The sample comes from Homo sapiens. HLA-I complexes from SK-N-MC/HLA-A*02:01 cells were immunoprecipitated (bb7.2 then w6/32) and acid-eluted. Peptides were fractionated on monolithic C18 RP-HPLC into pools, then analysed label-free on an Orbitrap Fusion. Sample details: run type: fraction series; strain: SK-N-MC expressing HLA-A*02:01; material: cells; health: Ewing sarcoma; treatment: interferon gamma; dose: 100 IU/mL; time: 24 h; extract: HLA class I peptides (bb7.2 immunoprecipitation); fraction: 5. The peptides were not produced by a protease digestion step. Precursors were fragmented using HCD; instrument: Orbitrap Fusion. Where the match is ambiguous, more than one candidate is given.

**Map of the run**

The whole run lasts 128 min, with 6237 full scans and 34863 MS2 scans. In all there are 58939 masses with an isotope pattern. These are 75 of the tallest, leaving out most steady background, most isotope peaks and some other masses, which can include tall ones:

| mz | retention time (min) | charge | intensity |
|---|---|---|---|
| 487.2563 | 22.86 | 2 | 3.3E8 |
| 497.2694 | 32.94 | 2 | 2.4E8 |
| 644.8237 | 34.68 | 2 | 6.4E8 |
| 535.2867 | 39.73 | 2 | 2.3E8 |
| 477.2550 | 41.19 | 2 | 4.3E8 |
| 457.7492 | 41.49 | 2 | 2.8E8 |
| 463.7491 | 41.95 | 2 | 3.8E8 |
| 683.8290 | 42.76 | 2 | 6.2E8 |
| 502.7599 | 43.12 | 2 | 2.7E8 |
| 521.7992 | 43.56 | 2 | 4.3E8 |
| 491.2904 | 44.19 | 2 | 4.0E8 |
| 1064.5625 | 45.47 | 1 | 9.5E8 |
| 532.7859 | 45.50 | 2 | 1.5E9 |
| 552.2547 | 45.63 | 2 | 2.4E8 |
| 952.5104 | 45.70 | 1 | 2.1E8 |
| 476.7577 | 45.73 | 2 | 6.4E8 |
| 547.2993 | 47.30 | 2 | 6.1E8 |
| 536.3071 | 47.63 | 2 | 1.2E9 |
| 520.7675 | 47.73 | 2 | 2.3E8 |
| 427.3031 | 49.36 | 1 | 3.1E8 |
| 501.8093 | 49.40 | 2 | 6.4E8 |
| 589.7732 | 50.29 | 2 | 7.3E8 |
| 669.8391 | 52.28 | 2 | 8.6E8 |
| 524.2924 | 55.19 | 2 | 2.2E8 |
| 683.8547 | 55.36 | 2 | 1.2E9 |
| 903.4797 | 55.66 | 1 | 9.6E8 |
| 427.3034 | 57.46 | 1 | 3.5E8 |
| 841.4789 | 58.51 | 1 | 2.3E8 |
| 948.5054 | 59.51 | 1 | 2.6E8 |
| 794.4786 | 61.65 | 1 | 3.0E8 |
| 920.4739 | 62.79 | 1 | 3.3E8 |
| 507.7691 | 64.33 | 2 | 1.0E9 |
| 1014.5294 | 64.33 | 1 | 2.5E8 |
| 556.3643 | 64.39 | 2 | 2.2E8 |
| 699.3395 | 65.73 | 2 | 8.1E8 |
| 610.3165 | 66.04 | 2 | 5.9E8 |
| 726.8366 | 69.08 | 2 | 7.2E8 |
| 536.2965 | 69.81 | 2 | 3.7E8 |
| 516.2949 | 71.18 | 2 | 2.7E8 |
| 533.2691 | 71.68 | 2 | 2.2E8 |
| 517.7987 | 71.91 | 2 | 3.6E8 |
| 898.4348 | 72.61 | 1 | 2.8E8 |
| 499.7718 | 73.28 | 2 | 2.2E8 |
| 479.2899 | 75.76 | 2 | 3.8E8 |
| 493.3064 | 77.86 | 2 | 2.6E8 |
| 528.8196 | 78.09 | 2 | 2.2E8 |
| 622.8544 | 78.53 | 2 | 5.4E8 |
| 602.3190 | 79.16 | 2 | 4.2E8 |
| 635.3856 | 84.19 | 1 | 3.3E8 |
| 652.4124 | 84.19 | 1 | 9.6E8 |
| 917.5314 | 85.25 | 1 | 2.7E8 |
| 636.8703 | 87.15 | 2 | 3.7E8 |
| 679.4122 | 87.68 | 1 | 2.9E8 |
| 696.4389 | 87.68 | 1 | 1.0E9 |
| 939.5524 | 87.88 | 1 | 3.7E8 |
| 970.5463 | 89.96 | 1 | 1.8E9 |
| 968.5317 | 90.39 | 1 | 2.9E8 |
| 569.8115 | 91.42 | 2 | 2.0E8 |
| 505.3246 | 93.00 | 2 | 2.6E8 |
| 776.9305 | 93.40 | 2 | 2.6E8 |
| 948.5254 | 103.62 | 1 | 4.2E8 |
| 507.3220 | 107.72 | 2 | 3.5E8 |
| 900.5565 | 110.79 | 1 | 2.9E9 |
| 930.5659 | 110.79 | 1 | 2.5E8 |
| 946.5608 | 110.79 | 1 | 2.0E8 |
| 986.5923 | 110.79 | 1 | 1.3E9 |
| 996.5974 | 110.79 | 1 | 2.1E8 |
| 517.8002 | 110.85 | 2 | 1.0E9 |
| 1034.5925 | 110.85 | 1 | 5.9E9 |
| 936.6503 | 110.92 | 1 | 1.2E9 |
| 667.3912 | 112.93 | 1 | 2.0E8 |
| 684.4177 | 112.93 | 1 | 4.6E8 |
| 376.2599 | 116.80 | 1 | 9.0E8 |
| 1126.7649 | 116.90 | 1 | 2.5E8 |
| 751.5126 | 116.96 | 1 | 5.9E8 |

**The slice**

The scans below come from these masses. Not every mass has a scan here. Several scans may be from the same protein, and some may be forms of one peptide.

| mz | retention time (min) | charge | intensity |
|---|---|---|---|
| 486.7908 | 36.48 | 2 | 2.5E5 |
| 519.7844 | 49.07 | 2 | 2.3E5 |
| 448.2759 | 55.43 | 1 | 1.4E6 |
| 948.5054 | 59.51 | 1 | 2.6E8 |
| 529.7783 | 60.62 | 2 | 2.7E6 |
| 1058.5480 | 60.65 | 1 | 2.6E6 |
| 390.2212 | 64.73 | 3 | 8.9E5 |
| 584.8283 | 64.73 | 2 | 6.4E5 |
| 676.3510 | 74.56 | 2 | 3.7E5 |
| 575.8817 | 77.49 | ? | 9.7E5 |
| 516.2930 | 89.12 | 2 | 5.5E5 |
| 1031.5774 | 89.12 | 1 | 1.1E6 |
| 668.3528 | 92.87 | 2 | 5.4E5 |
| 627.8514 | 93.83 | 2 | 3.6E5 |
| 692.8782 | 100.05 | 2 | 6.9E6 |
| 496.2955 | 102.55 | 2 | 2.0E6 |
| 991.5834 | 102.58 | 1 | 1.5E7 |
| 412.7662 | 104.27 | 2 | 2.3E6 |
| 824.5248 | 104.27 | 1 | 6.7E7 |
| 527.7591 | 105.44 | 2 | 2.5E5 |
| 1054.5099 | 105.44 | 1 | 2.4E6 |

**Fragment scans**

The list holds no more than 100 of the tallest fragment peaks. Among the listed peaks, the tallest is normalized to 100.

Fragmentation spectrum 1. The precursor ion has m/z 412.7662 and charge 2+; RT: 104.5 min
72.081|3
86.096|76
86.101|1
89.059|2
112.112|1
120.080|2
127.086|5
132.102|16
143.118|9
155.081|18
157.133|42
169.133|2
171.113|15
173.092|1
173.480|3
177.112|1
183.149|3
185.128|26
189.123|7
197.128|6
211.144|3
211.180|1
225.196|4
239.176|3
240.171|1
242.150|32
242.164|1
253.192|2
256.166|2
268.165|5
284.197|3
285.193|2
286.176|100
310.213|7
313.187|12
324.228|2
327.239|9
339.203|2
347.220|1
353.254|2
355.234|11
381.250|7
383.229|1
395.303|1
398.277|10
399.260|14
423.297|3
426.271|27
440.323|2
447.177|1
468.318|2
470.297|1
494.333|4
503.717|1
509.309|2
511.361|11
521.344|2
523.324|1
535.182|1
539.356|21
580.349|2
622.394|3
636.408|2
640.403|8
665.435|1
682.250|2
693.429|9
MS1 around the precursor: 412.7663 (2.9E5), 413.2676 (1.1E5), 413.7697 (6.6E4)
Marked peaks: 132.10 [y1 +L], 189.12 [y2 +G], 286.18 [y3 +P], 399.26 [y4 +L], 470.30 [y5 +A], 640.40 [y7 +GL], 185.13 [b2 +AL], 242.15 [b3 +G], 355.23 [b4 +L], 426.27 [b5 +A], 539.36 [b6 +L], 636.41 [b7 +P], 693.43 [b8 +G], 171.11 [y2-H2O], 268.17 [y3-H2O], 381.25 [y4-H2O], 521.34 [b6-H2O], 157.13 [a2], 327.24 [a4], 398.28 [a5], 511.36 [a6], 665.44 [a8], 127.09 [internal PG-CO], 155.08 [internal PG], 183.15 [internal LP-CO], 211.14 [internal LP], 284.20 [internal LGL], 339.20 [internal ALPG], 86.10 [Imm-L/I]
Suggested sequence: ALGLALPGL [98%]

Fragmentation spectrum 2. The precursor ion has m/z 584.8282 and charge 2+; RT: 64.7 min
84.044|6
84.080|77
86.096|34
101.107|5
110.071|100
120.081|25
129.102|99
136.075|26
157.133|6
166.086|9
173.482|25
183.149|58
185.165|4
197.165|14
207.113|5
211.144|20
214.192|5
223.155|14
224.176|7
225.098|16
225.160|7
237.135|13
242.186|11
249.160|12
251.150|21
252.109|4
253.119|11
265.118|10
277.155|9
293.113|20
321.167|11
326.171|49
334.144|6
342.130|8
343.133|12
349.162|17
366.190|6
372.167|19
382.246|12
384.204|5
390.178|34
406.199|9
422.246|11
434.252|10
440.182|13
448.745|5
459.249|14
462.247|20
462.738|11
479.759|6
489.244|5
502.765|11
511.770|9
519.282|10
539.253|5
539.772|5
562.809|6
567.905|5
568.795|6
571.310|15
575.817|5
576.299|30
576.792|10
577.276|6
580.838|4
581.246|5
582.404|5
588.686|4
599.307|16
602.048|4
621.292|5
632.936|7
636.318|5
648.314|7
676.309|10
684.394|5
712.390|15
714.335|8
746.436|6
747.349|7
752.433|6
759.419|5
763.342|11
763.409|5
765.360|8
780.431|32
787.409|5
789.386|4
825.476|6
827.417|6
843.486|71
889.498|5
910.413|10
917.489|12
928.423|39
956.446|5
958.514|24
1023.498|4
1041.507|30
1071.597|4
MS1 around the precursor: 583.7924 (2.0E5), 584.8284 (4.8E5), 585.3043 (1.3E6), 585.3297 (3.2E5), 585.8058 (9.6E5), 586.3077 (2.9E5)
Marked peaks: 382.25 [y3 +HLL], 746.44 [y7], 843.49 [y8 +P], 422.25 [y8²⁺], 958.51 [y9 +D], 479.76 [y9²⁺], 1071.60 [y10 +L], 211.14 [b2 +PL], 326.17 [b3 +D], 787.41 [b8], 462.74 [b9²⁺ +H], 519.28 [b10²⁺ +L], 183.15 [a2], 759.42 [a8], 575.82 [parent-H2O²⁺], 252.11 [internal GGH], 349.16 [internal PGGH], 462.25 [internal PGGHL], 599.31 [internal PGGHLH], 86.10 [Imm-L/I], 110.07 [Imm-H]
Suggested sequence: PLDPGGHLHLL [99%]
Apparently also in the isolation window: KLYEFVHSF/2 at m/z 585.30, with 166.09 [y1], 242.19 [b2], 253.12 [y2], 390.18 [y3], 489.24 [y4], 636.32 [y5], 765.36 [y6], 780.43 [b6], 917.49 [b7], 928.42 [y7], 1041.51 [y8]

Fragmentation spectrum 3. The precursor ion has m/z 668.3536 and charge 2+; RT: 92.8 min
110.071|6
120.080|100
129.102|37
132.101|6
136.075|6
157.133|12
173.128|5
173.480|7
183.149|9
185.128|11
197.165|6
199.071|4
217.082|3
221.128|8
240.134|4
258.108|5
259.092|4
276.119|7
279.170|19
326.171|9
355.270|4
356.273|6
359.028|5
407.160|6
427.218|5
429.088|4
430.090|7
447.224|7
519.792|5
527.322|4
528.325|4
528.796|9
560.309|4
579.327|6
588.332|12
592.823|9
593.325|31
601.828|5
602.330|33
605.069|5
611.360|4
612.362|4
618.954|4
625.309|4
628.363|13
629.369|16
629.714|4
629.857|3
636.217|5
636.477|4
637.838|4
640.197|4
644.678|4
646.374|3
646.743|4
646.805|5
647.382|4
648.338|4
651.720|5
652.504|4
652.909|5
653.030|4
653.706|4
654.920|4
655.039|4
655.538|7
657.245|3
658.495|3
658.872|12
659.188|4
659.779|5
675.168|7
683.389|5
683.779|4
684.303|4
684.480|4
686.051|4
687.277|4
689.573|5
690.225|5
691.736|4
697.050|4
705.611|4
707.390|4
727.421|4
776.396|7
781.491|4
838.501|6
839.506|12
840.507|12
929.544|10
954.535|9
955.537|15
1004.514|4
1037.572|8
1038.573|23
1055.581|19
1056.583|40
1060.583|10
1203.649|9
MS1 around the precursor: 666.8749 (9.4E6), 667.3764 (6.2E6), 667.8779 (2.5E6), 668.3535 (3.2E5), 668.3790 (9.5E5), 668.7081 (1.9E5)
Marked peaks: 276.12 [y2 +QE], 407.16 [y3 +M], 648.34 [y5 +KI], 776.40 [y6 +Q], 1004.51 [y8 +DI], 185.13 [b2 +AL], 447.22 [b4 +FD], 560.31 [b5 +I], 929.54 [b8 +QKI], 1060.58 [b9 +M], 258.11 [y2-H2O], 259.09 [y2-NH3], 157.13 [a2], 120.08 [Imm-F]
Suggested sequence: ALFDIQKIMQE [99%]
Apparently also in the isolation window: KLIGDTPIDTFL/2 at m/z 666.87, with 132.10 [y1], 279.17 [y2], 355.27 [b3], 527.32 [b5], 628.36 [b6], 838.50 [b8]

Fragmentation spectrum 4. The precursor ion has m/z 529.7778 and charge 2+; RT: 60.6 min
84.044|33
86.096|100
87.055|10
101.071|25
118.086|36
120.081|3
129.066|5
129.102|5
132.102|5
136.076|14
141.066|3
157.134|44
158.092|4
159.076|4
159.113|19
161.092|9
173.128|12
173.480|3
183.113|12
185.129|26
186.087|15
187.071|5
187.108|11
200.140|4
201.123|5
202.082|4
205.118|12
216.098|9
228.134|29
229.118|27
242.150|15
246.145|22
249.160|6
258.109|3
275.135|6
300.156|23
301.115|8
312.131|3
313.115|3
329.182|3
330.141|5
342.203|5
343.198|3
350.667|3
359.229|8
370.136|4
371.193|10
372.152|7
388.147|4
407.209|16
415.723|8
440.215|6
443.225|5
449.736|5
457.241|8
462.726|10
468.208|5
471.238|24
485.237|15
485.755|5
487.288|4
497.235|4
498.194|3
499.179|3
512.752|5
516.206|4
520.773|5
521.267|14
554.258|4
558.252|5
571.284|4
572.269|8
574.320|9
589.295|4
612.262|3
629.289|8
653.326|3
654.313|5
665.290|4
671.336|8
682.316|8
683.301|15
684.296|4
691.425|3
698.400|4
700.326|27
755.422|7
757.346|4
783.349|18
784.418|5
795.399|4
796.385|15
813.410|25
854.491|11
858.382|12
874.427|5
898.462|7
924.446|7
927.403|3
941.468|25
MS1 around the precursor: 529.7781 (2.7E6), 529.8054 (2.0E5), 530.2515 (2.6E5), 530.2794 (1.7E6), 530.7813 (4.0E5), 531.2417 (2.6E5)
Marked peaks: 118.09 [y1 +V], 246.15 [y2 +Q], 359.23 [y3 +L], 487.29 [y4 +Q], 574.32 [y5 +S], 874.43 [y8 +DAN], 185.13 [b2 +AL], 300.16 [b3 +D], 371.19 [b4 +A], 485.24 [b5 +N], 572.27 [b6 +S], 700.33 [b7 +Q], 813.41 [b8 +L], 941.47 [b9 +Q], 228.13 [y2-H2O], 229.12 [y2-NH3], 342.20 [y3-NH3], 671.34 [y6-NH3], 468.21 [b5-NH3], 554.26 [b6-H2O], 682.32 [b7-H2O], 683.30 [b7-NH3], 795.40 [b8-H2O], 796.39 [b8-NH3], 924.45 [b9-NH3], 157.13 [a2], 343.20 [a4], 457.24 [a5], 520.77 [parent-H2O²⁺], 521.27 [parent-NH3²⁺], 158.09 [internal AN-CO], 159.08 [internal DA-CO], 186.09 [internal AN], 187.07 [internal DA], 202.08 [internal NS], 216.10 [internal SQ], 242.15 [internal QL], 301.12 [internal DAN], 312.13 [internal NSQ-H2O], 329.18 [internal SQL], 330.14 [internal NSQ], 388.15 [internal DANS], 443.23 [internal NSQL], 84.04 [Imm-Q-NH3], 86.10 [Imm-L/I], 87.06 [Imm-N], 101.07 [Imm-Q]
Suggested sequence: ALDANSQLQV [99%]

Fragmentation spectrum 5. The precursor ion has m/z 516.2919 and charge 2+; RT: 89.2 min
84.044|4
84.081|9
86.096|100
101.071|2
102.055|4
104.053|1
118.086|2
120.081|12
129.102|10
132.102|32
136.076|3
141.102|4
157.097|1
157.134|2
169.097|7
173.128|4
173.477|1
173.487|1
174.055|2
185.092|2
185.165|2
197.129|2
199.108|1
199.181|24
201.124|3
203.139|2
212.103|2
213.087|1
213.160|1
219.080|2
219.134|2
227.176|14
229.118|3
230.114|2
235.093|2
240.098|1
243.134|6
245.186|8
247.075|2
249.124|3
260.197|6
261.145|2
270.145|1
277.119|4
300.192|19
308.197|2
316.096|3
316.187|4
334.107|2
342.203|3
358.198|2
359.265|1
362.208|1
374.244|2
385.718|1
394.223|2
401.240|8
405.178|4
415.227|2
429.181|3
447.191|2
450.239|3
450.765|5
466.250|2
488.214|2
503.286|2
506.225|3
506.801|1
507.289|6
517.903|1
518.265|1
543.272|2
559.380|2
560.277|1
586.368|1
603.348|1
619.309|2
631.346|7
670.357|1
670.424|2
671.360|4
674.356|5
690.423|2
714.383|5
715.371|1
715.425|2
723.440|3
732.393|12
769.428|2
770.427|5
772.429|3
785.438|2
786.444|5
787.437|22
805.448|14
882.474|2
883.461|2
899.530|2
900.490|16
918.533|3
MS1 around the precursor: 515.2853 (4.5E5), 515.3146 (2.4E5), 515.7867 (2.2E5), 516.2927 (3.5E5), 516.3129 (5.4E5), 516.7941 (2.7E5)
Marked peaks: 132.10 [y1 +L], 203.14 [y2 +A], 300.19 [y3 +P], 401.24 [y4 +T], 227.18 [b2 +LI], 374.24 [b3 +F], 503.29 [b4 +E], 631.35 [b5 +Q], 732.39 [b6 +T], 900.49 [b8 +PA], 714.38 [b6-H2O], 715.37 [b6-NH3], 882.47 [b8-H2O], 883.46 [b8-NH3], 199.18 [a2], 603.35 [a5], 507.29 [parent-H2O²⁺], 141.10 [internal PA-CO], 169.10 [internal PA], 199.11 [internal TP], 212.10 [internal QT-H2O], 230.11 [internal QT], 249.12 [internal FE-CO], 270.15 [internal TPA], 277.12 [internal FE], 405.18 [internal FEQ], 506.23 [internal FEQT], 518.27 [internal IFEQ], 84.04 [Imm-E-H2O], 86.10 [Imm-L/I], 101.07 [Imm-Q], 102.06 [Imm-E], 120.08 [Imm-F]
Suggested sequence: LIFEQTPAL [99%]
Apparently also in the isolation window: LLDMSLVKL/2 at m/z 516.31, with 260.20 [y2], 342.20 [b3], 359.27 [y3], 559.38 [y5], 560.28 [b5], 690.42 [y6], 772.43 [b7], 805.45 [y7], 918.53 [y8]

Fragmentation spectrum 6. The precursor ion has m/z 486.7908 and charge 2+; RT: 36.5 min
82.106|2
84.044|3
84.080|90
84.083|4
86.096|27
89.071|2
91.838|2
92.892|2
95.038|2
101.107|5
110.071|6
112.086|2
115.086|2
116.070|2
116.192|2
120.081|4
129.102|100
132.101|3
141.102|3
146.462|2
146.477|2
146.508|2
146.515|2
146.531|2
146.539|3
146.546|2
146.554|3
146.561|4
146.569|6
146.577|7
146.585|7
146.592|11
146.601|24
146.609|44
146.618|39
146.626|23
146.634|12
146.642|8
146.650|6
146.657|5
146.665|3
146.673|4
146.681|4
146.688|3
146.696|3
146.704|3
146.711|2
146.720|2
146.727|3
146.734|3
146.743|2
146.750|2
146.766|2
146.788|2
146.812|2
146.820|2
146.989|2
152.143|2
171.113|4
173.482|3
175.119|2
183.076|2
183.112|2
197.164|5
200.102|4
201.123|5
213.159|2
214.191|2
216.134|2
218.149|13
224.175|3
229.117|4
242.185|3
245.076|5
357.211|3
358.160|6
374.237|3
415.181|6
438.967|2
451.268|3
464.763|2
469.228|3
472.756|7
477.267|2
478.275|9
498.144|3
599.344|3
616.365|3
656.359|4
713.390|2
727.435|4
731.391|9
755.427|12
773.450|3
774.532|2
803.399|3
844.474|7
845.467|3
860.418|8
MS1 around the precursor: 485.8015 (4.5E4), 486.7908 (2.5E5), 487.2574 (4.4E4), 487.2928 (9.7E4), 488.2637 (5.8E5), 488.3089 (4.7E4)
Marked peaks: 218.15 [y2 +KA], 374.24 [y4 +GV], 616.37 [y6 +EL], 731.39 [y7 +D], 844.47 [y8 +L], 242.19 [b2 +KL], 357.21 [b3 +D], 656.36 [b6 +ELG], 755.43 [b7 +V], 201.12 [y2-NH3], 224.18 [b2-H2O], 469.23 [b4-NH3], 101.11 [a1], 214.19 [a2], 727.44 [a7], 478.28 [parent-NH3²⁺], 84.04 [Imm-E-H2O], 84.08 [Imm-K-NH3], 86.10 [Imm-L/I]
Suggested sequence: KLDELGVKA [99%]

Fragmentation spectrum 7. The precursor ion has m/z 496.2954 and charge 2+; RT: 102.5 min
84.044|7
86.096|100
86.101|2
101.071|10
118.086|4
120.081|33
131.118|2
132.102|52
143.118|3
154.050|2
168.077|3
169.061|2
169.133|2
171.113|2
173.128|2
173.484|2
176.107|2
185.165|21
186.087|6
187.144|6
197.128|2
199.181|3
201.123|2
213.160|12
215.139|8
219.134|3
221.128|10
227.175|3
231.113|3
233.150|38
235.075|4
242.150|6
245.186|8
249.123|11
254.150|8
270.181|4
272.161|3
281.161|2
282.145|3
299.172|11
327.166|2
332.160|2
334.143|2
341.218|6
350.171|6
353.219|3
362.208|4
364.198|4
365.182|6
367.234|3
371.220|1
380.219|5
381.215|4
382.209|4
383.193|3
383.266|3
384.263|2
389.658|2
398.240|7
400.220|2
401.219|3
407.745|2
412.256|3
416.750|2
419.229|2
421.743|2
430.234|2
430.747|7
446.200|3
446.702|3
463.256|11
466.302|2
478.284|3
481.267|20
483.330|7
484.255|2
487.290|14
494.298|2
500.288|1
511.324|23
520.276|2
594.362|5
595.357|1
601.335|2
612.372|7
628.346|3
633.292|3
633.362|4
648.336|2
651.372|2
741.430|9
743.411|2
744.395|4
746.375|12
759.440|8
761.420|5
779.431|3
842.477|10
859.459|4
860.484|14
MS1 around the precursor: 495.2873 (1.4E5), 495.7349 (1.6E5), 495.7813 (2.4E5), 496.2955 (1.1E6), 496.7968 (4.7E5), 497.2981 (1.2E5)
Marked peaks: 132.10 [y1 +L], 233.15 [y2 +T], 380.22 [y3 +F], 481.27 [y4 +T], 651.37 [y6 +GL], 779.43 [y7 +Q], 213.16 [b2 +VL], 341.22 [b3 +Q], 398.24 [b4 +G], 511.32 [b5 +L], 612.37 [b6 +T], 759.44 [b7 +F], 860.48 [b8 +T], 215.14 [y2-H2O], 362.21 [y3-H2O], 463.26 [y4-H2O], 633.36 [y6-H2O], 761.42 [y7-H2O], 381.22 [b4-NH3], 494.30 [b5-NH3], 741.43 [b7-H2O], 842.48 [b8-H2O], 185.17 [a2], 483.33 [a5], 487.29 [parent-H2O²⁺], 143.12 [internal GL-CO], 171.11 [internal GL], 186.09 [internal QG], 221.13 [internal TF-CO], 231.11 [internal TF-H2O], 242.15 [internal LQ], 249.12 [internal TF], 254.15 [internal GLT-H2O], 272.16 [internal GLT], 299.17 [internal LQG], 332.16 [internal TFT-H2O], 350.17 [internal TFT], 400.22 [internal QGLT], 412.26 [internal LQGL], 419.23 [internal GLTF], 84.04 [Imm-Q-NH3], 86.10 [Imm-L/I], 101.07 [Imm-Q], 120.08 [Imm-F]
Suggested sequence: VLQGLTFTL [99%]

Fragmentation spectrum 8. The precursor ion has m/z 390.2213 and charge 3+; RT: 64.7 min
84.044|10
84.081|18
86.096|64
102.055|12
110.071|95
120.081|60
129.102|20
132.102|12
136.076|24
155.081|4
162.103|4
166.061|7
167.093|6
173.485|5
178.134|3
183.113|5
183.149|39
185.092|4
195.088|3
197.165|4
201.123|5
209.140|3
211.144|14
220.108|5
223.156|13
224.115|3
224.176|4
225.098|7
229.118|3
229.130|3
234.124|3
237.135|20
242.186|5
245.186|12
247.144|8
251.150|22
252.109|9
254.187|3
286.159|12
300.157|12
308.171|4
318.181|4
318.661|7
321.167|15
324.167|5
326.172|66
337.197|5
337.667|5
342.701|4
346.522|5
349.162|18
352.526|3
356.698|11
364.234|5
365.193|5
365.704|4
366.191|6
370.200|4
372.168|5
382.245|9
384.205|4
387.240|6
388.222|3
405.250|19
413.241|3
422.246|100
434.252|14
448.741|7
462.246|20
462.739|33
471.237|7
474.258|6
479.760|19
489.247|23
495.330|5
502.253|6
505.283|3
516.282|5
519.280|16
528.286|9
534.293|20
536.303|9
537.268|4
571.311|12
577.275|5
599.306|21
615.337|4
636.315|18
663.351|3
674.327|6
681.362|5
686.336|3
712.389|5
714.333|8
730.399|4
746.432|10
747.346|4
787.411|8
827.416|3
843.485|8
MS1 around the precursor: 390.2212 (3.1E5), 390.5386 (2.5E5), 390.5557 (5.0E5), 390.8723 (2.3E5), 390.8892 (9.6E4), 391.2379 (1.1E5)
The same neutral mass as scan 2, at another charge and at about the same time. Recurring here: that scan's b8, b9²⁺, b10²⁺, y3, y7, y8, y8²⁺ and y9²⁺.
Marked peaks: 132.10 [y1 +L], 245.19 [y2 +L], 382.25 [y3 +H], 495.33 [y4 +L], 746.43 [y7 +GGH], 843.49 [y8 +P], 422.25 [y8²⁺], 479.76 [y9²⁺ +D], 536.30 [y10²⁺ +L], 211.14 [b2 +PL], 326.17 [b3 +D], 537.27 [b6 +PGG], 674.33 [b7 +H], 337.67 [b7²⁺], 787.41 [b8 +L], 462.74 [b9²⁺ +H], 519.28 [b10²⁺ +L], 364.23 [y3-H2O], 183.15 [a2], 155.08 [internal PG], 167.09 [internal GH-CO], 195.09 [internal GH], 201.12 [internal LD-CO], 223.16 [internal HL-CO], 229.12 [internal LD], 251.15 [internal HL], 252.11 [internal GGH], 308.17 [internal GHL], 349.16 [internal PGGH], 365.19 [internal GGHL], 462.25 [internal PGGHL], 599.31 [internal PGGHLH], 86.10 [Imm-L/I], 110.07 [Imm-H]
Suggested sequence: PLDPGGHLHLL [99%]

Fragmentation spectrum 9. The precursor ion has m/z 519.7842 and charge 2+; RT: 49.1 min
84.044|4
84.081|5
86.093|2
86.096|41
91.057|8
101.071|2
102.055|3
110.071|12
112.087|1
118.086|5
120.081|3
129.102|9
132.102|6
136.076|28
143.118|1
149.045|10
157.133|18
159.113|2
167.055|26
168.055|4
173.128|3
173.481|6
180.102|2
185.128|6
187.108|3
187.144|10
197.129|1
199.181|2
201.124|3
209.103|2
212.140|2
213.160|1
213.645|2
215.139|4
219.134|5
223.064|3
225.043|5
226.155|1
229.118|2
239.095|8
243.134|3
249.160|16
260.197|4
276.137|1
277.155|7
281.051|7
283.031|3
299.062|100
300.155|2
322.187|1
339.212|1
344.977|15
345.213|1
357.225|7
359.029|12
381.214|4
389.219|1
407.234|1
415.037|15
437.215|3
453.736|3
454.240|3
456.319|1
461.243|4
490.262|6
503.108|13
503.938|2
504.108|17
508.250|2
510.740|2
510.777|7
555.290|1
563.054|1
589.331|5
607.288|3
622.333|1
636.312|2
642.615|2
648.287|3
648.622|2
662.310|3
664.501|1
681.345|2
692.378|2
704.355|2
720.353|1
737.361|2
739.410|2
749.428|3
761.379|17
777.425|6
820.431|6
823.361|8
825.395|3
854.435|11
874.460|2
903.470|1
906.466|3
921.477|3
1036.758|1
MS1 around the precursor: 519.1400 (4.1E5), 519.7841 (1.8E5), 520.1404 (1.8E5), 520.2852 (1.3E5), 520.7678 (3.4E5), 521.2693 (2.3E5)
Marked peaks: 118.09 [y1 +V], 219.13 [y2 +T], 555.29 [y5 +HAQ], 739.41 [y7 +AL], 854.44 [y8 +D], 185.13 [b2 +AL], 300.16 [b3 +D], 692.38 [b7], 820.43 [b8 +Q], 921.48 [b9 +T], 461.24 [b9²⁺], 201.12 [y2-H2O], 903.47 [b9-H2O], 157.13 [a2], 510.78 [parent-H2O²⁺], 322.19 [internal ALH], 437.22 [internal DALH], 84.04 [Imm-Q-NH3], 86.10 [Imm-L/I], 101.07 [Imm-Q], 110.07 [Imm-H]
Suggested sequence: ALDALHAQTV [99%]
Apparently also in the isolation window: YLGDVSERV/2 at m/z 519.27, with 277.16 [b2], 490.26 [y4], 589.33 [y5], 704.36 [y6], 761.38 [y7], 874.46 [y8]

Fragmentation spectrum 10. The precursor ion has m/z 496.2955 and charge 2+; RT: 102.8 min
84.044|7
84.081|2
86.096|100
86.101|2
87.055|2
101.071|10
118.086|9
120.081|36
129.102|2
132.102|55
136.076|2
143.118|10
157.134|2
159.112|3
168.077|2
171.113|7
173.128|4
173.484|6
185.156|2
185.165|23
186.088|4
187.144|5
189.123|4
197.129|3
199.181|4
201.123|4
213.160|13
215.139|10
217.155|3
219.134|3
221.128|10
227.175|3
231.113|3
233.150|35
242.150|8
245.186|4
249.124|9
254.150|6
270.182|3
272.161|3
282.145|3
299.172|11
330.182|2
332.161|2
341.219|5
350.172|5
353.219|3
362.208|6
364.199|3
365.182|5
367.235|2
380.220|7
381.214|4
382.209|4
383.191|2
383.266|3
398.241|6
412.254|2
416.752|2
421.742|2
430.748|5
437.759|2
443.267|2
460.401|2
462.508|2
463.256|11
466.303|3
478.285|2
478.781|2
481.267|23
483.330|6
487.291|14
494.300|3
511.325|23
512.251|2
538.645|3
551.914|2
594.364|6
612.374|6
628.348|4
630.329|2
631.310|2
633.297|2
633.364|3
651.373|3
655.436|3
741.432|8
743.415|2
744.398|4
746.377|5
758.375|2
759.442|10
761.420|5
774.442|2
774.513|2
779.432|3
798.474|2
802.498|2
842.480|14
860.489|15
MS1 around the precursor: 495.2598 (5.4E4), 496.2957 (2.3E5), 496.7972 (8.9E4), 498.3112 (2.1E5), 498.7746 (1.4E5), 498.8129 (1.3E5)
The same precursor as scan 7 and at about the same time. Recurring here: scan 7's b7, b8, y1, y2, y3, y4, y6 and y7.
Marked peaks: 132.10 [y1 +L], 233.15 [y2 +T], 380.22 [y3 +F], 481.27 [y4 +T], 651.37 [y6 +GL], 779.43 [y7 +Q], 213.16 [b2 +VL], 341.22 [b3 +Q], 398.24 [b4 +G], 511.33 [b5 +L], 612.37 [b6 +T], 759.44 [b7 +F], 860.49 [b8 +T], 215.14 [y2-H2O], 362.21 [y3-H2O], 463.26 [y4-H2O], 633.36 [y6-H2O], 761.42 [y7-H2O], 381.21 [b4-NH3], 494.30 [b5-NH3], 594.36 [b6-H2O], 741.43 [b7-H2O], 842.48 [b8-H2O], 185.17 [a2], 483.33 [a5], 487.29 [parent-H2O²⁺], 143.12 [internal GL-CO], 171.11 [internal GL], 186.09 [internal QG], 221.13 [internal TF-CO], 231.11 [internal TF-H2O], 242.15 [internal LQ], 249.12 [internal TF], 254.15 [internal GLT-H2O], 272.16 [internal GLT], 299.17 [internal LQG], 332.16 [internal TFT-H2O], 350.17 [internal TFT], 412.25 [internal LQGL], 84.04 [Imm-Q-NH3], 86.10 [Imm-L/I], 101.07 [Imm-Q], 120.08 [Imm-F]
Suggested sequence: VLQGLTFTL [99%]

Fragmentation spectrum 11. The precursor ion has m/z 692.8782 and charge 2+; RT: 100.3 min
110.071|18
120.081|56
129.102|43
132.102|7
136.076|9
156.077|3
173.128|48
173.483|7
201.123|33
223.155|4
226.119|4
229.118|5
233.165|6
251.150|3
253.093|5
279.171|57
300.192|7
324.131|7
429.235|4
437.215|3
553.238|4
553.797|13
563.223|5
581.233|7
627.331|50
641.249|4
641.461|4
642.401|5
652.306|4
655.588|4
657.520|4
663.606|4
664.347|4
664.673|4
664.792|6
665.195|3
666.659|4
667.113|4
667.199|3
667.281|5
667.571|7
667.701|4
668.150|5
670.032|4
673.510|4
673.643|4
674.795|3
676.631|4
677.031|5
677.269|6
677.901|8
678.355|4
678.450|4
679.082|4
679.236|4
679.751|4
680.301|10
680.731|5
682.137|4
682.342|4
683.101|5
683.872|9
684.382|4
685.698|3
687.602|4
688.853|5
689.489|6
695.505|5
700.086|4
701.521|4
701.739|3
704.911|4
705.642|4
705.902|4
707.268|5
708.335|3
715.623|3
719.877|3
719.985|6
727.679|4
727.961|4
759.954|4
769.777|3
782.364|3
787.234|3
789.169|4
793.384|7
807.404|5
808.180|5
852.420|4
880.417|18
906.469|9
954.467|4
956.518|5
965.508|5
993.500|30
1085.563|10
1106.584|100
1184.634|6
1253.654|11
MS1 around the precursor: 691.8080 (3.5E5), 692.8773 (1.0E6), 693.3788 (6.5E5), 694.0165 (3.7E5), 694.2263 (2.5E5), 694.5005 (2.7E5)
Marked peaks: 132.10 [y1 +L], 279.17 [y2 +F], 642.40 [y5 +HIL], 956.52 [y8 +QAD], 1085.56 [y9 +E], 1184.63 [y10 +V], 201.12 [b2 +SL], 300.19 [b3 +V], 429.24 [b4 +E], 880.42 [b8], 993.50 [b9 +I], 1106.58 [b10 +L], 553.80 [b10²⁺], 1253.65 [b11 +F], 627.33 [b11²⁺], 173.13 [a2], 852.42 [a8], 965.51 [a9], 683.87 [parent-H2O²⁺], 223.16 [internal HI-CO], 229.12 [internal VE], 251.15 [internal HI], 253.09 [internal DH], 324.13 [internal ADH], 437.22 [internal ADHI], 110.07 [Imm-H], 120.08 [Imm-F]
Suggested sequence: SLVEQADHILFL [99%]

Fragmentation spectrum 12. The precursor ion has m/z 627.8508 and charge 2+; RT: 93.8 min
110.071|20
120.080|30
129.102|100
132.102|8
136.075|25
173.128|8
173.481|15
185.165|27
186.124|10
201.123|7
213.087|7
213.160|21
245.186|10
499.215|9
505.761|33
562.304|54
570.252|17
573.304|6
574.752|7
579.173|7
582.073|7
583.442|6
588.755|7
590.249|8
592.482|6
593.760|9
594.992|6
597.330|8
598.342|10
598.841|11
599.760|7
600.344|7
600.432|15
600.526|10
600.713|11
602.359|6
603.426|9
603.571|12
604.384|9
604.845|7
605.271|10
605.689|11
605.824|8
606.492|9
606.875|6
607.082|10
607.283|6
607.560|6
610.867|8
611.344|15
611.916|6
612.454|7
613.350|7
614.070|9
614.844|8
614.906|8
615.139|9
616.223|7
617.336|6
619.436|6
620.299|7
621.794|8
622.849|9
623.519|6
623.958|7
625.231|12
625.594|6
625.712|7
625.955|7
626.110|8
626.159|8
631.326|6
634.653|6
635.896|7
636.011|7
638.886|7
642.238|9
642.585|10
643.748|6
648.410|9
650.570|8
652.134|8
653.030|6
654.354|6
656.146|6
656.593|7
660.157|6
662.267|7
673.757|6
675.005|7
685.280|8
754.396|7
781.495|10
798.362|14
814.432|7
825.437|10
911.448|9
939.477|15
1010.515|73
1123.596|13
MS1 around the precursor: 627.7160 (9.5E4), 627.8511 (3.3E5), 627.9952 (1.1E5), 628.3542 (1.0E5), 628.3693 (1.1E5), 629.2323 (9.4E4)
Marked peaks: 132.10 [y1 +L], 245.19 [y2 +I], 814.43 [y8], 213.16 [b2 +VI], 754.40 [b7], 825.44 [b8 +A], 939.48 [b9 +N], 1010.52 [b10 +A], 1123.60 [b11 +I], 911.45 [y9-H2O], 185.17 [a2]
Suggested sequence: VILDPDTANAIL [99%]

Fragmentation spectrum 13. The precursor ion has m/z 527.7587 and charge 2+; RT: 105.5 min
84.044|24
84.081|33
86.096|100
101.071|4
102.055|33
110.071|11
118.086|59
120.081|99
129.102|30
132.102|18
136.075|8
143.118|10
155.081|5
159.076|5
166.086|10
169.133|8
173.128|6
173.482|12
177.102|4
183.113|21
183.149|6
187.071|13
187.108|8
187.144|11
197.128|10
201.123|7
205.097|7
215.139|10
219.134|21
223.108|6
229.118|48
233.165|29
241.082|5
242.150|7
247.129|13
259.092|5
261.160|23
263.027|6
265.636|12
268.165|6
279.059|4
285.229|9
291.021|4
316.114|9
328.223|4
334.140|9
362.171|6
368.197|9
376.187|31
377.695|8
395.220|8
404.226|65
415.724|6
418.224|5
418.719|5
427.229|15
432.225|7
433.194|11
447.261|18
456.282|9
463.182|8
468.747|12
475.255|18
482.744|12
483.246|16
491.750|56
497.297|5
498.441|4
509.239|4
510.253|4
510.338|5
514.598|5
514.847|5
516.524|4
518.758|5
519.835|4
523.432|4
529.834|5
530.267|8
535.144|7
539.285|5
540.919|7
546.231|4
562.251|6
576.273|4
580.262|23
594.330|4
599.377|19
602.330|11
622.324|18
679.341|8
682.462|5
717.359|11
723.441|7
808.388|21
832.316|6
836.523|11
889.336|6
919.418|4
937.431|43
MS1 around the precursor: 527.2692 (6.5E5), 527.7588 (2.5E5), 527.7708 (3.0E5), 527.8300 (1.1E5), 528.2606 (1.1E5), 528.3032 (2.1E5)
Marked peaks: 118.09 [y1 +V], 247.13 [y2 +E], 433.19 [y4 +GE], 580.26 [y5 +F], 261.16 [b2 +FL], 376.19 [b3 +D], 475.26 [b4 +V], 622.32 [b5 +F], 679.34 [b6 +G], 808.39 [b7 +E], 937.43 [b8 +E], 229.12 [y2-H2O], 562.25 [y5-H2O], 919.42 [b8-H2O], 233.17 [a2], 447.26 [a4], 594.33 [a5], 518.76 [parent-H2O²⁺], 316.11 [internal GEE], 334.14 [internal FGE], 362.17 [internal DVF], 463.18 [internal FGEE], 84.04 [Imm-E-H2O], 86.10 [Imm-L/I], 102.06 [Imm-E], 120.08 [Imm-F]
Suggested sequence: FLDVFGEEV [99%]

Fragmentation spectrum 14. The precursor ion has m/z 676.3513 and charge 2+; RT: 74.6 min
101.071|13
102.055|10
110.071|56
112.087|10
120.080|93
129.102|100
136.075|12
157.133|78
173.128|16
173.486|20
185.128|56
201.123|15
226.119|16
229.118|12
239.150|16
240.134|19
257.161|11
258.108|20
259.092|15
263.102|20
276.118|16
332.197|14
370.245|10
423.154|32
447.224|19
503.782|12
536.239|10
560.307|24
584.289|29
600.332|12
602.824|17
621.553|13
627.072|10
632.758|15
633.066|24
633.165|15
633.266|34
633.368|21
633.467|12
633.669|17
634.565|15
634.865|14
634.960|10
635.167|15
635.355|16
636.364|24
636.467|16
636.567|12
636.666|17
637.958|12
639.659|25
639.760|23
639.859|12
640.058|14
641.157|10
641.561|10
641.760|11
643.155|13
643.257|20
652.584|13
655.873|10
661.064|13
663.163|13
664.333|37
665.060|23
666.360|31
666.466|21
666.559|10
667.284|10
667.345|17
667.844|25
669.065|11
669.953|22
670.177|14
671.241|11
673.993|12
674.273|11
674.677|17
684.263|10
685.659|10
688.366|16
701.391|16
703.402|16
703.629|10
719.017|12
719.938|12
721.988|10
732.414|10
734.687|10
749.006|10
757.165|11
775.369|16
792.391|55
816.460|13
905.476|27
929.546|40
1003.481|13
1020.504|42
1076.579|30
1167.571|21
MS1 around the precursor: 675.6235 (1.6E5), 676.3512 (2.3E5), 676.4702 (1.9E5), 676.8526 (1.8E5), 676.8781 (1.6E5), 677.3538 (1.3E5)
Compared with scan 3, this peptide measures about 16.00 Da heavier. The peaks in common include scan 3's b2, b4, b5, b8 and y2. Moved by the same mass: scan 3's b9 to 1076.58, y3 to 423.15, y5 to 664.33, y6 to 792.39, y8 to 1020.50.
Marked peaks: 276.12 [y2 +QE], 423.15 [y3 +M(ox)], 536.24 [y4 +I], 664.33 [y5 +K], 792.39 [y6 +Q], 905.48 [y7 +I], 1020.50 [y8 +D], 1167.57 [y9 +F], 584.29 [y9²⁺], 185.13 [b2 +AL], 332.20 [b3 +F], 447.22 [b4 +D], 560.31 [b5 +I], 688.37 [b6 +Q], 816.46 [b7 +K], 929.55 [b8 +I], 1076.58 [b9 +M(ox)], 602.82 [b10²⁺ +Q], 258.11 [y2-H2O], 259.09 [y2-NH3], 600.33 [y5-CH4SO], 775.37 [y6-NH3], 1003.48 [y8-NH3], 157.13 [a2], 667.35 [parent-H2O²⁺], 370.25 [internal IQK], 101.07 [Imm-Q], 102.06 [Imm-E], 120.08 [Imm-F], 667.84 [parent-H2O²⁺ isotope]
Suggested sequence: ALFDIQKIM(ox)QE [99%]

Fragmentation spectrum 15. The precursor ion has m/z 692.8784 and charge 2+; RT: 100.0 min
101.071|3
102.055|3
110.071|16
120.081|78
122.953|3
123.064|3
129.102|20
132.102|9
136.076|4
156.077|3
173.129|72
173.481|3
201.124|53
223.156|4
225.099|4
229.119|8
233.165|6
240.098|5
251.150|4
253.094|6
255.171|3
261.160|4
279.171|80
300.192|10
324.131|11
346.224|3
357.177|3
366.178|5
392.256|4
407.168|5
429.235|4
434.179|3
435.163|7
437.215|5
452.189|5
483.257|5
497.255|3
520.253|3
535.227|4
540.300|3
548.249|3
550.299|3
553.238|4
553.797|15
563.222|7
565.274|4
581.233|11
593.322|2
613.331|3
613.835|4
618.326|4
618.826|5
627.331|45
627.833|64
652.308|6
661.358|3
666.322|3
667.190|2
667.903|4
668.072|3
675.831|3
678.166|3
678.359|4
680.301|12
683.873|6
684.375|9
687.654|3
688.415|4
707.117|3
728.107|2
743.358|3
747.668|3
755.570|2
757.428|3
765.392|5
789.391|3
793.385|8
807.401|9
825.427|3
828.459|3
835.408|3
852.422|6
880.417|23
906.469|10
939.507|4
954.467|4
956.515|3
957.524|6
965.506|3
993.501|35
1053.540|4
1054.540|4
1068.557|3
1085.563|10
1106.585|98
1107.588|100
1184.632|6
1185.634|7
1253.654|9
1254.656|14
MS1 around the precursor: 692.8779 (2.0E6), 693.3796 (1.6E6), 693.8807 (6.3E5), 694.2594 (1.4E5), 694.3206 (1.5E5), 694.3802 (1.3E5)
The same precursor as scan 11 and at about the same time. Shared peaks include that scan's b10²⁺, b11, b11²⁺, y1, y2, y8, y9 and y10.
Marked peaks: 132.10 [y1 +L], 279.17 [y2 +F], 392.26 [y3 +L], 757.43 [y6 +DHI], 828.46 [y7 +A], 956.52 [y8 +Q], 1085.56 [y9 +E], 1184.63 [y10 +V], 201.12 [b2 +SL], 300.19 [b3 +V], 429.24 [b4 +E], 743.36 [b7 +QAD], 880.42 [b8 +H], 993.50 [b9 +I], 497.26 [b9²⁺], 1106.59 [b10 +L], 553.80 [b10²⁺], 1253.65 [b11 +F], 627.33 [b11²⁺], 261.16 [y2-H2O], 618.33 [b11-H2O²⁺], 173.13 [a2], 852.42 [a8], 965.51 [a9], 683.87 [parent-H2O²⁺], 223.16 [internal HI-CO], 225.10 [internal DH-CO], 229.12 [internal VE], 251.15 [internal HI], 253.09 [internal DH], 324.13 [internal ADH], 357.18 [internal VEQ], 366.18 [internal DHI], 437.22 [internal ADHI], 452.19 [internal QADH], 101.07 [Imm-Q], 102.06 [Imm-E], 110.07 [Imm-H], 120.08 [Imm-F], 618.83 [b11-H2O²⁺ isotope], 627.83 [b11²⁺ isotope], 684.38 [parent-H2O²⁺ isotope], 1107.59 [b10 isotope], 1185.63 [y10 isotope]
Suggested sequence: SLVEQADHILFL [99%]

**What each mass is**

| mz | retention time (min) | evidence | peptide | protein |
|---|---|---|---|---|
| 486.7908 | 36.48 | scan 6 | KLDELGVKA | DOT1L |
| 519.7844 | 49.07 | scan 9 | ALDALHAQTV | DOT1L |
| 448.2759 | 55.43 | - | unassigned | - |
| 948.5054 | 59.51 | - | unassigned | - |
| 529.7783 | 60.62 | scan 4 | ALDANSQLQV | TAP1 |
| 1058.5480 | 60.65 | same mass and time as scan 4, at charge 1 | ALDANSQLQV | TAP1 |
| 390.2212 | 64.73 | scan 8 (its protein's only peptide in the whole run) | PLDPGGHLHLL | GDPGP1 (rests on one peptide) |
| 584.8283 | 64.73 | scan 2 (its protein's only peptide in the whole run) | PLDPGGHLHLL | GDPGP1 (rests on one peptide) |
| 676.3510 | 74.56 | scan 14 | ALFDIQKIM(ox)QE | ZNF8 |
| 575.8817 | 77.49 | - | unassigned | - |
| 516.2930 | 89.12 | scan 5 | LIFEQTPAL | ZNF8 |
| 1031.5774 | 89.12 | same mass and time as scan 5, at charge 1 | LIFEQTPAL | ZNF8 |
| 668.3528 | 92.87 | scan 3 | ALFDIQKIMQE | ZNF8 |
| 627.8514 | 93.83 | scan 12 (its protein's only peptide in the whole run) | VILDPDTANAIL | BTN3A3 (rests on one peptide) |
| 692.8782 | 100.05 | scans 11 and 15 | SLVEQADHILFL | TAP1 |
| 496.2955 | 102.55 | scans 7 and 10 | VLQGLTFTL | TAP1 |
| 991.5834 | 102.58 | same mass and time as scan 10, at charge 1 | VLQGLTFTL | TAP1 |
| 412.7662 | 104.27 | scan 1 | ALGLALPGL | TAP1 |
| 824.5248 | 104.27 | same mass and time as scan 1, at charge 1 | ALGLALPGL | TAP1 |
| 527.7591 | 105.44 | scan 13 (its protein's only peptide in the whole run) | FLDVFGEEV | SH2B2 (rests on one peptide) |
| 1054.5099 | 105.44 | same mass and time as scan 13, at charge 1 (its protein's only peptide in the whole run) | FLDVFGEEV | SH2B2 (rests on one peptide) |

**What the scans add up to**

- Scans 1, 4, 7, 10, 11 and 15: 4 peptides of Antigen peptide transporter 1 (TAP1, Q03518). These scans cover residues 102-110, 520-528, 672-681 and 704-715 of its 748 residues.
- Scans 3, 5 and 14: 2 peptides of Zinc finger protein 8 (ZNF8, P17098). These scans cover residues 431-439 and 539-549 of its 575 residues.
- Scans 6 and 9: 2 peptides of Histone-lysine N-methyltransferase, H3 lysine-79 specific (DOT1L, Q8TEK3). These scans cover residues 432-441 and 550-558 of its 1537 residues.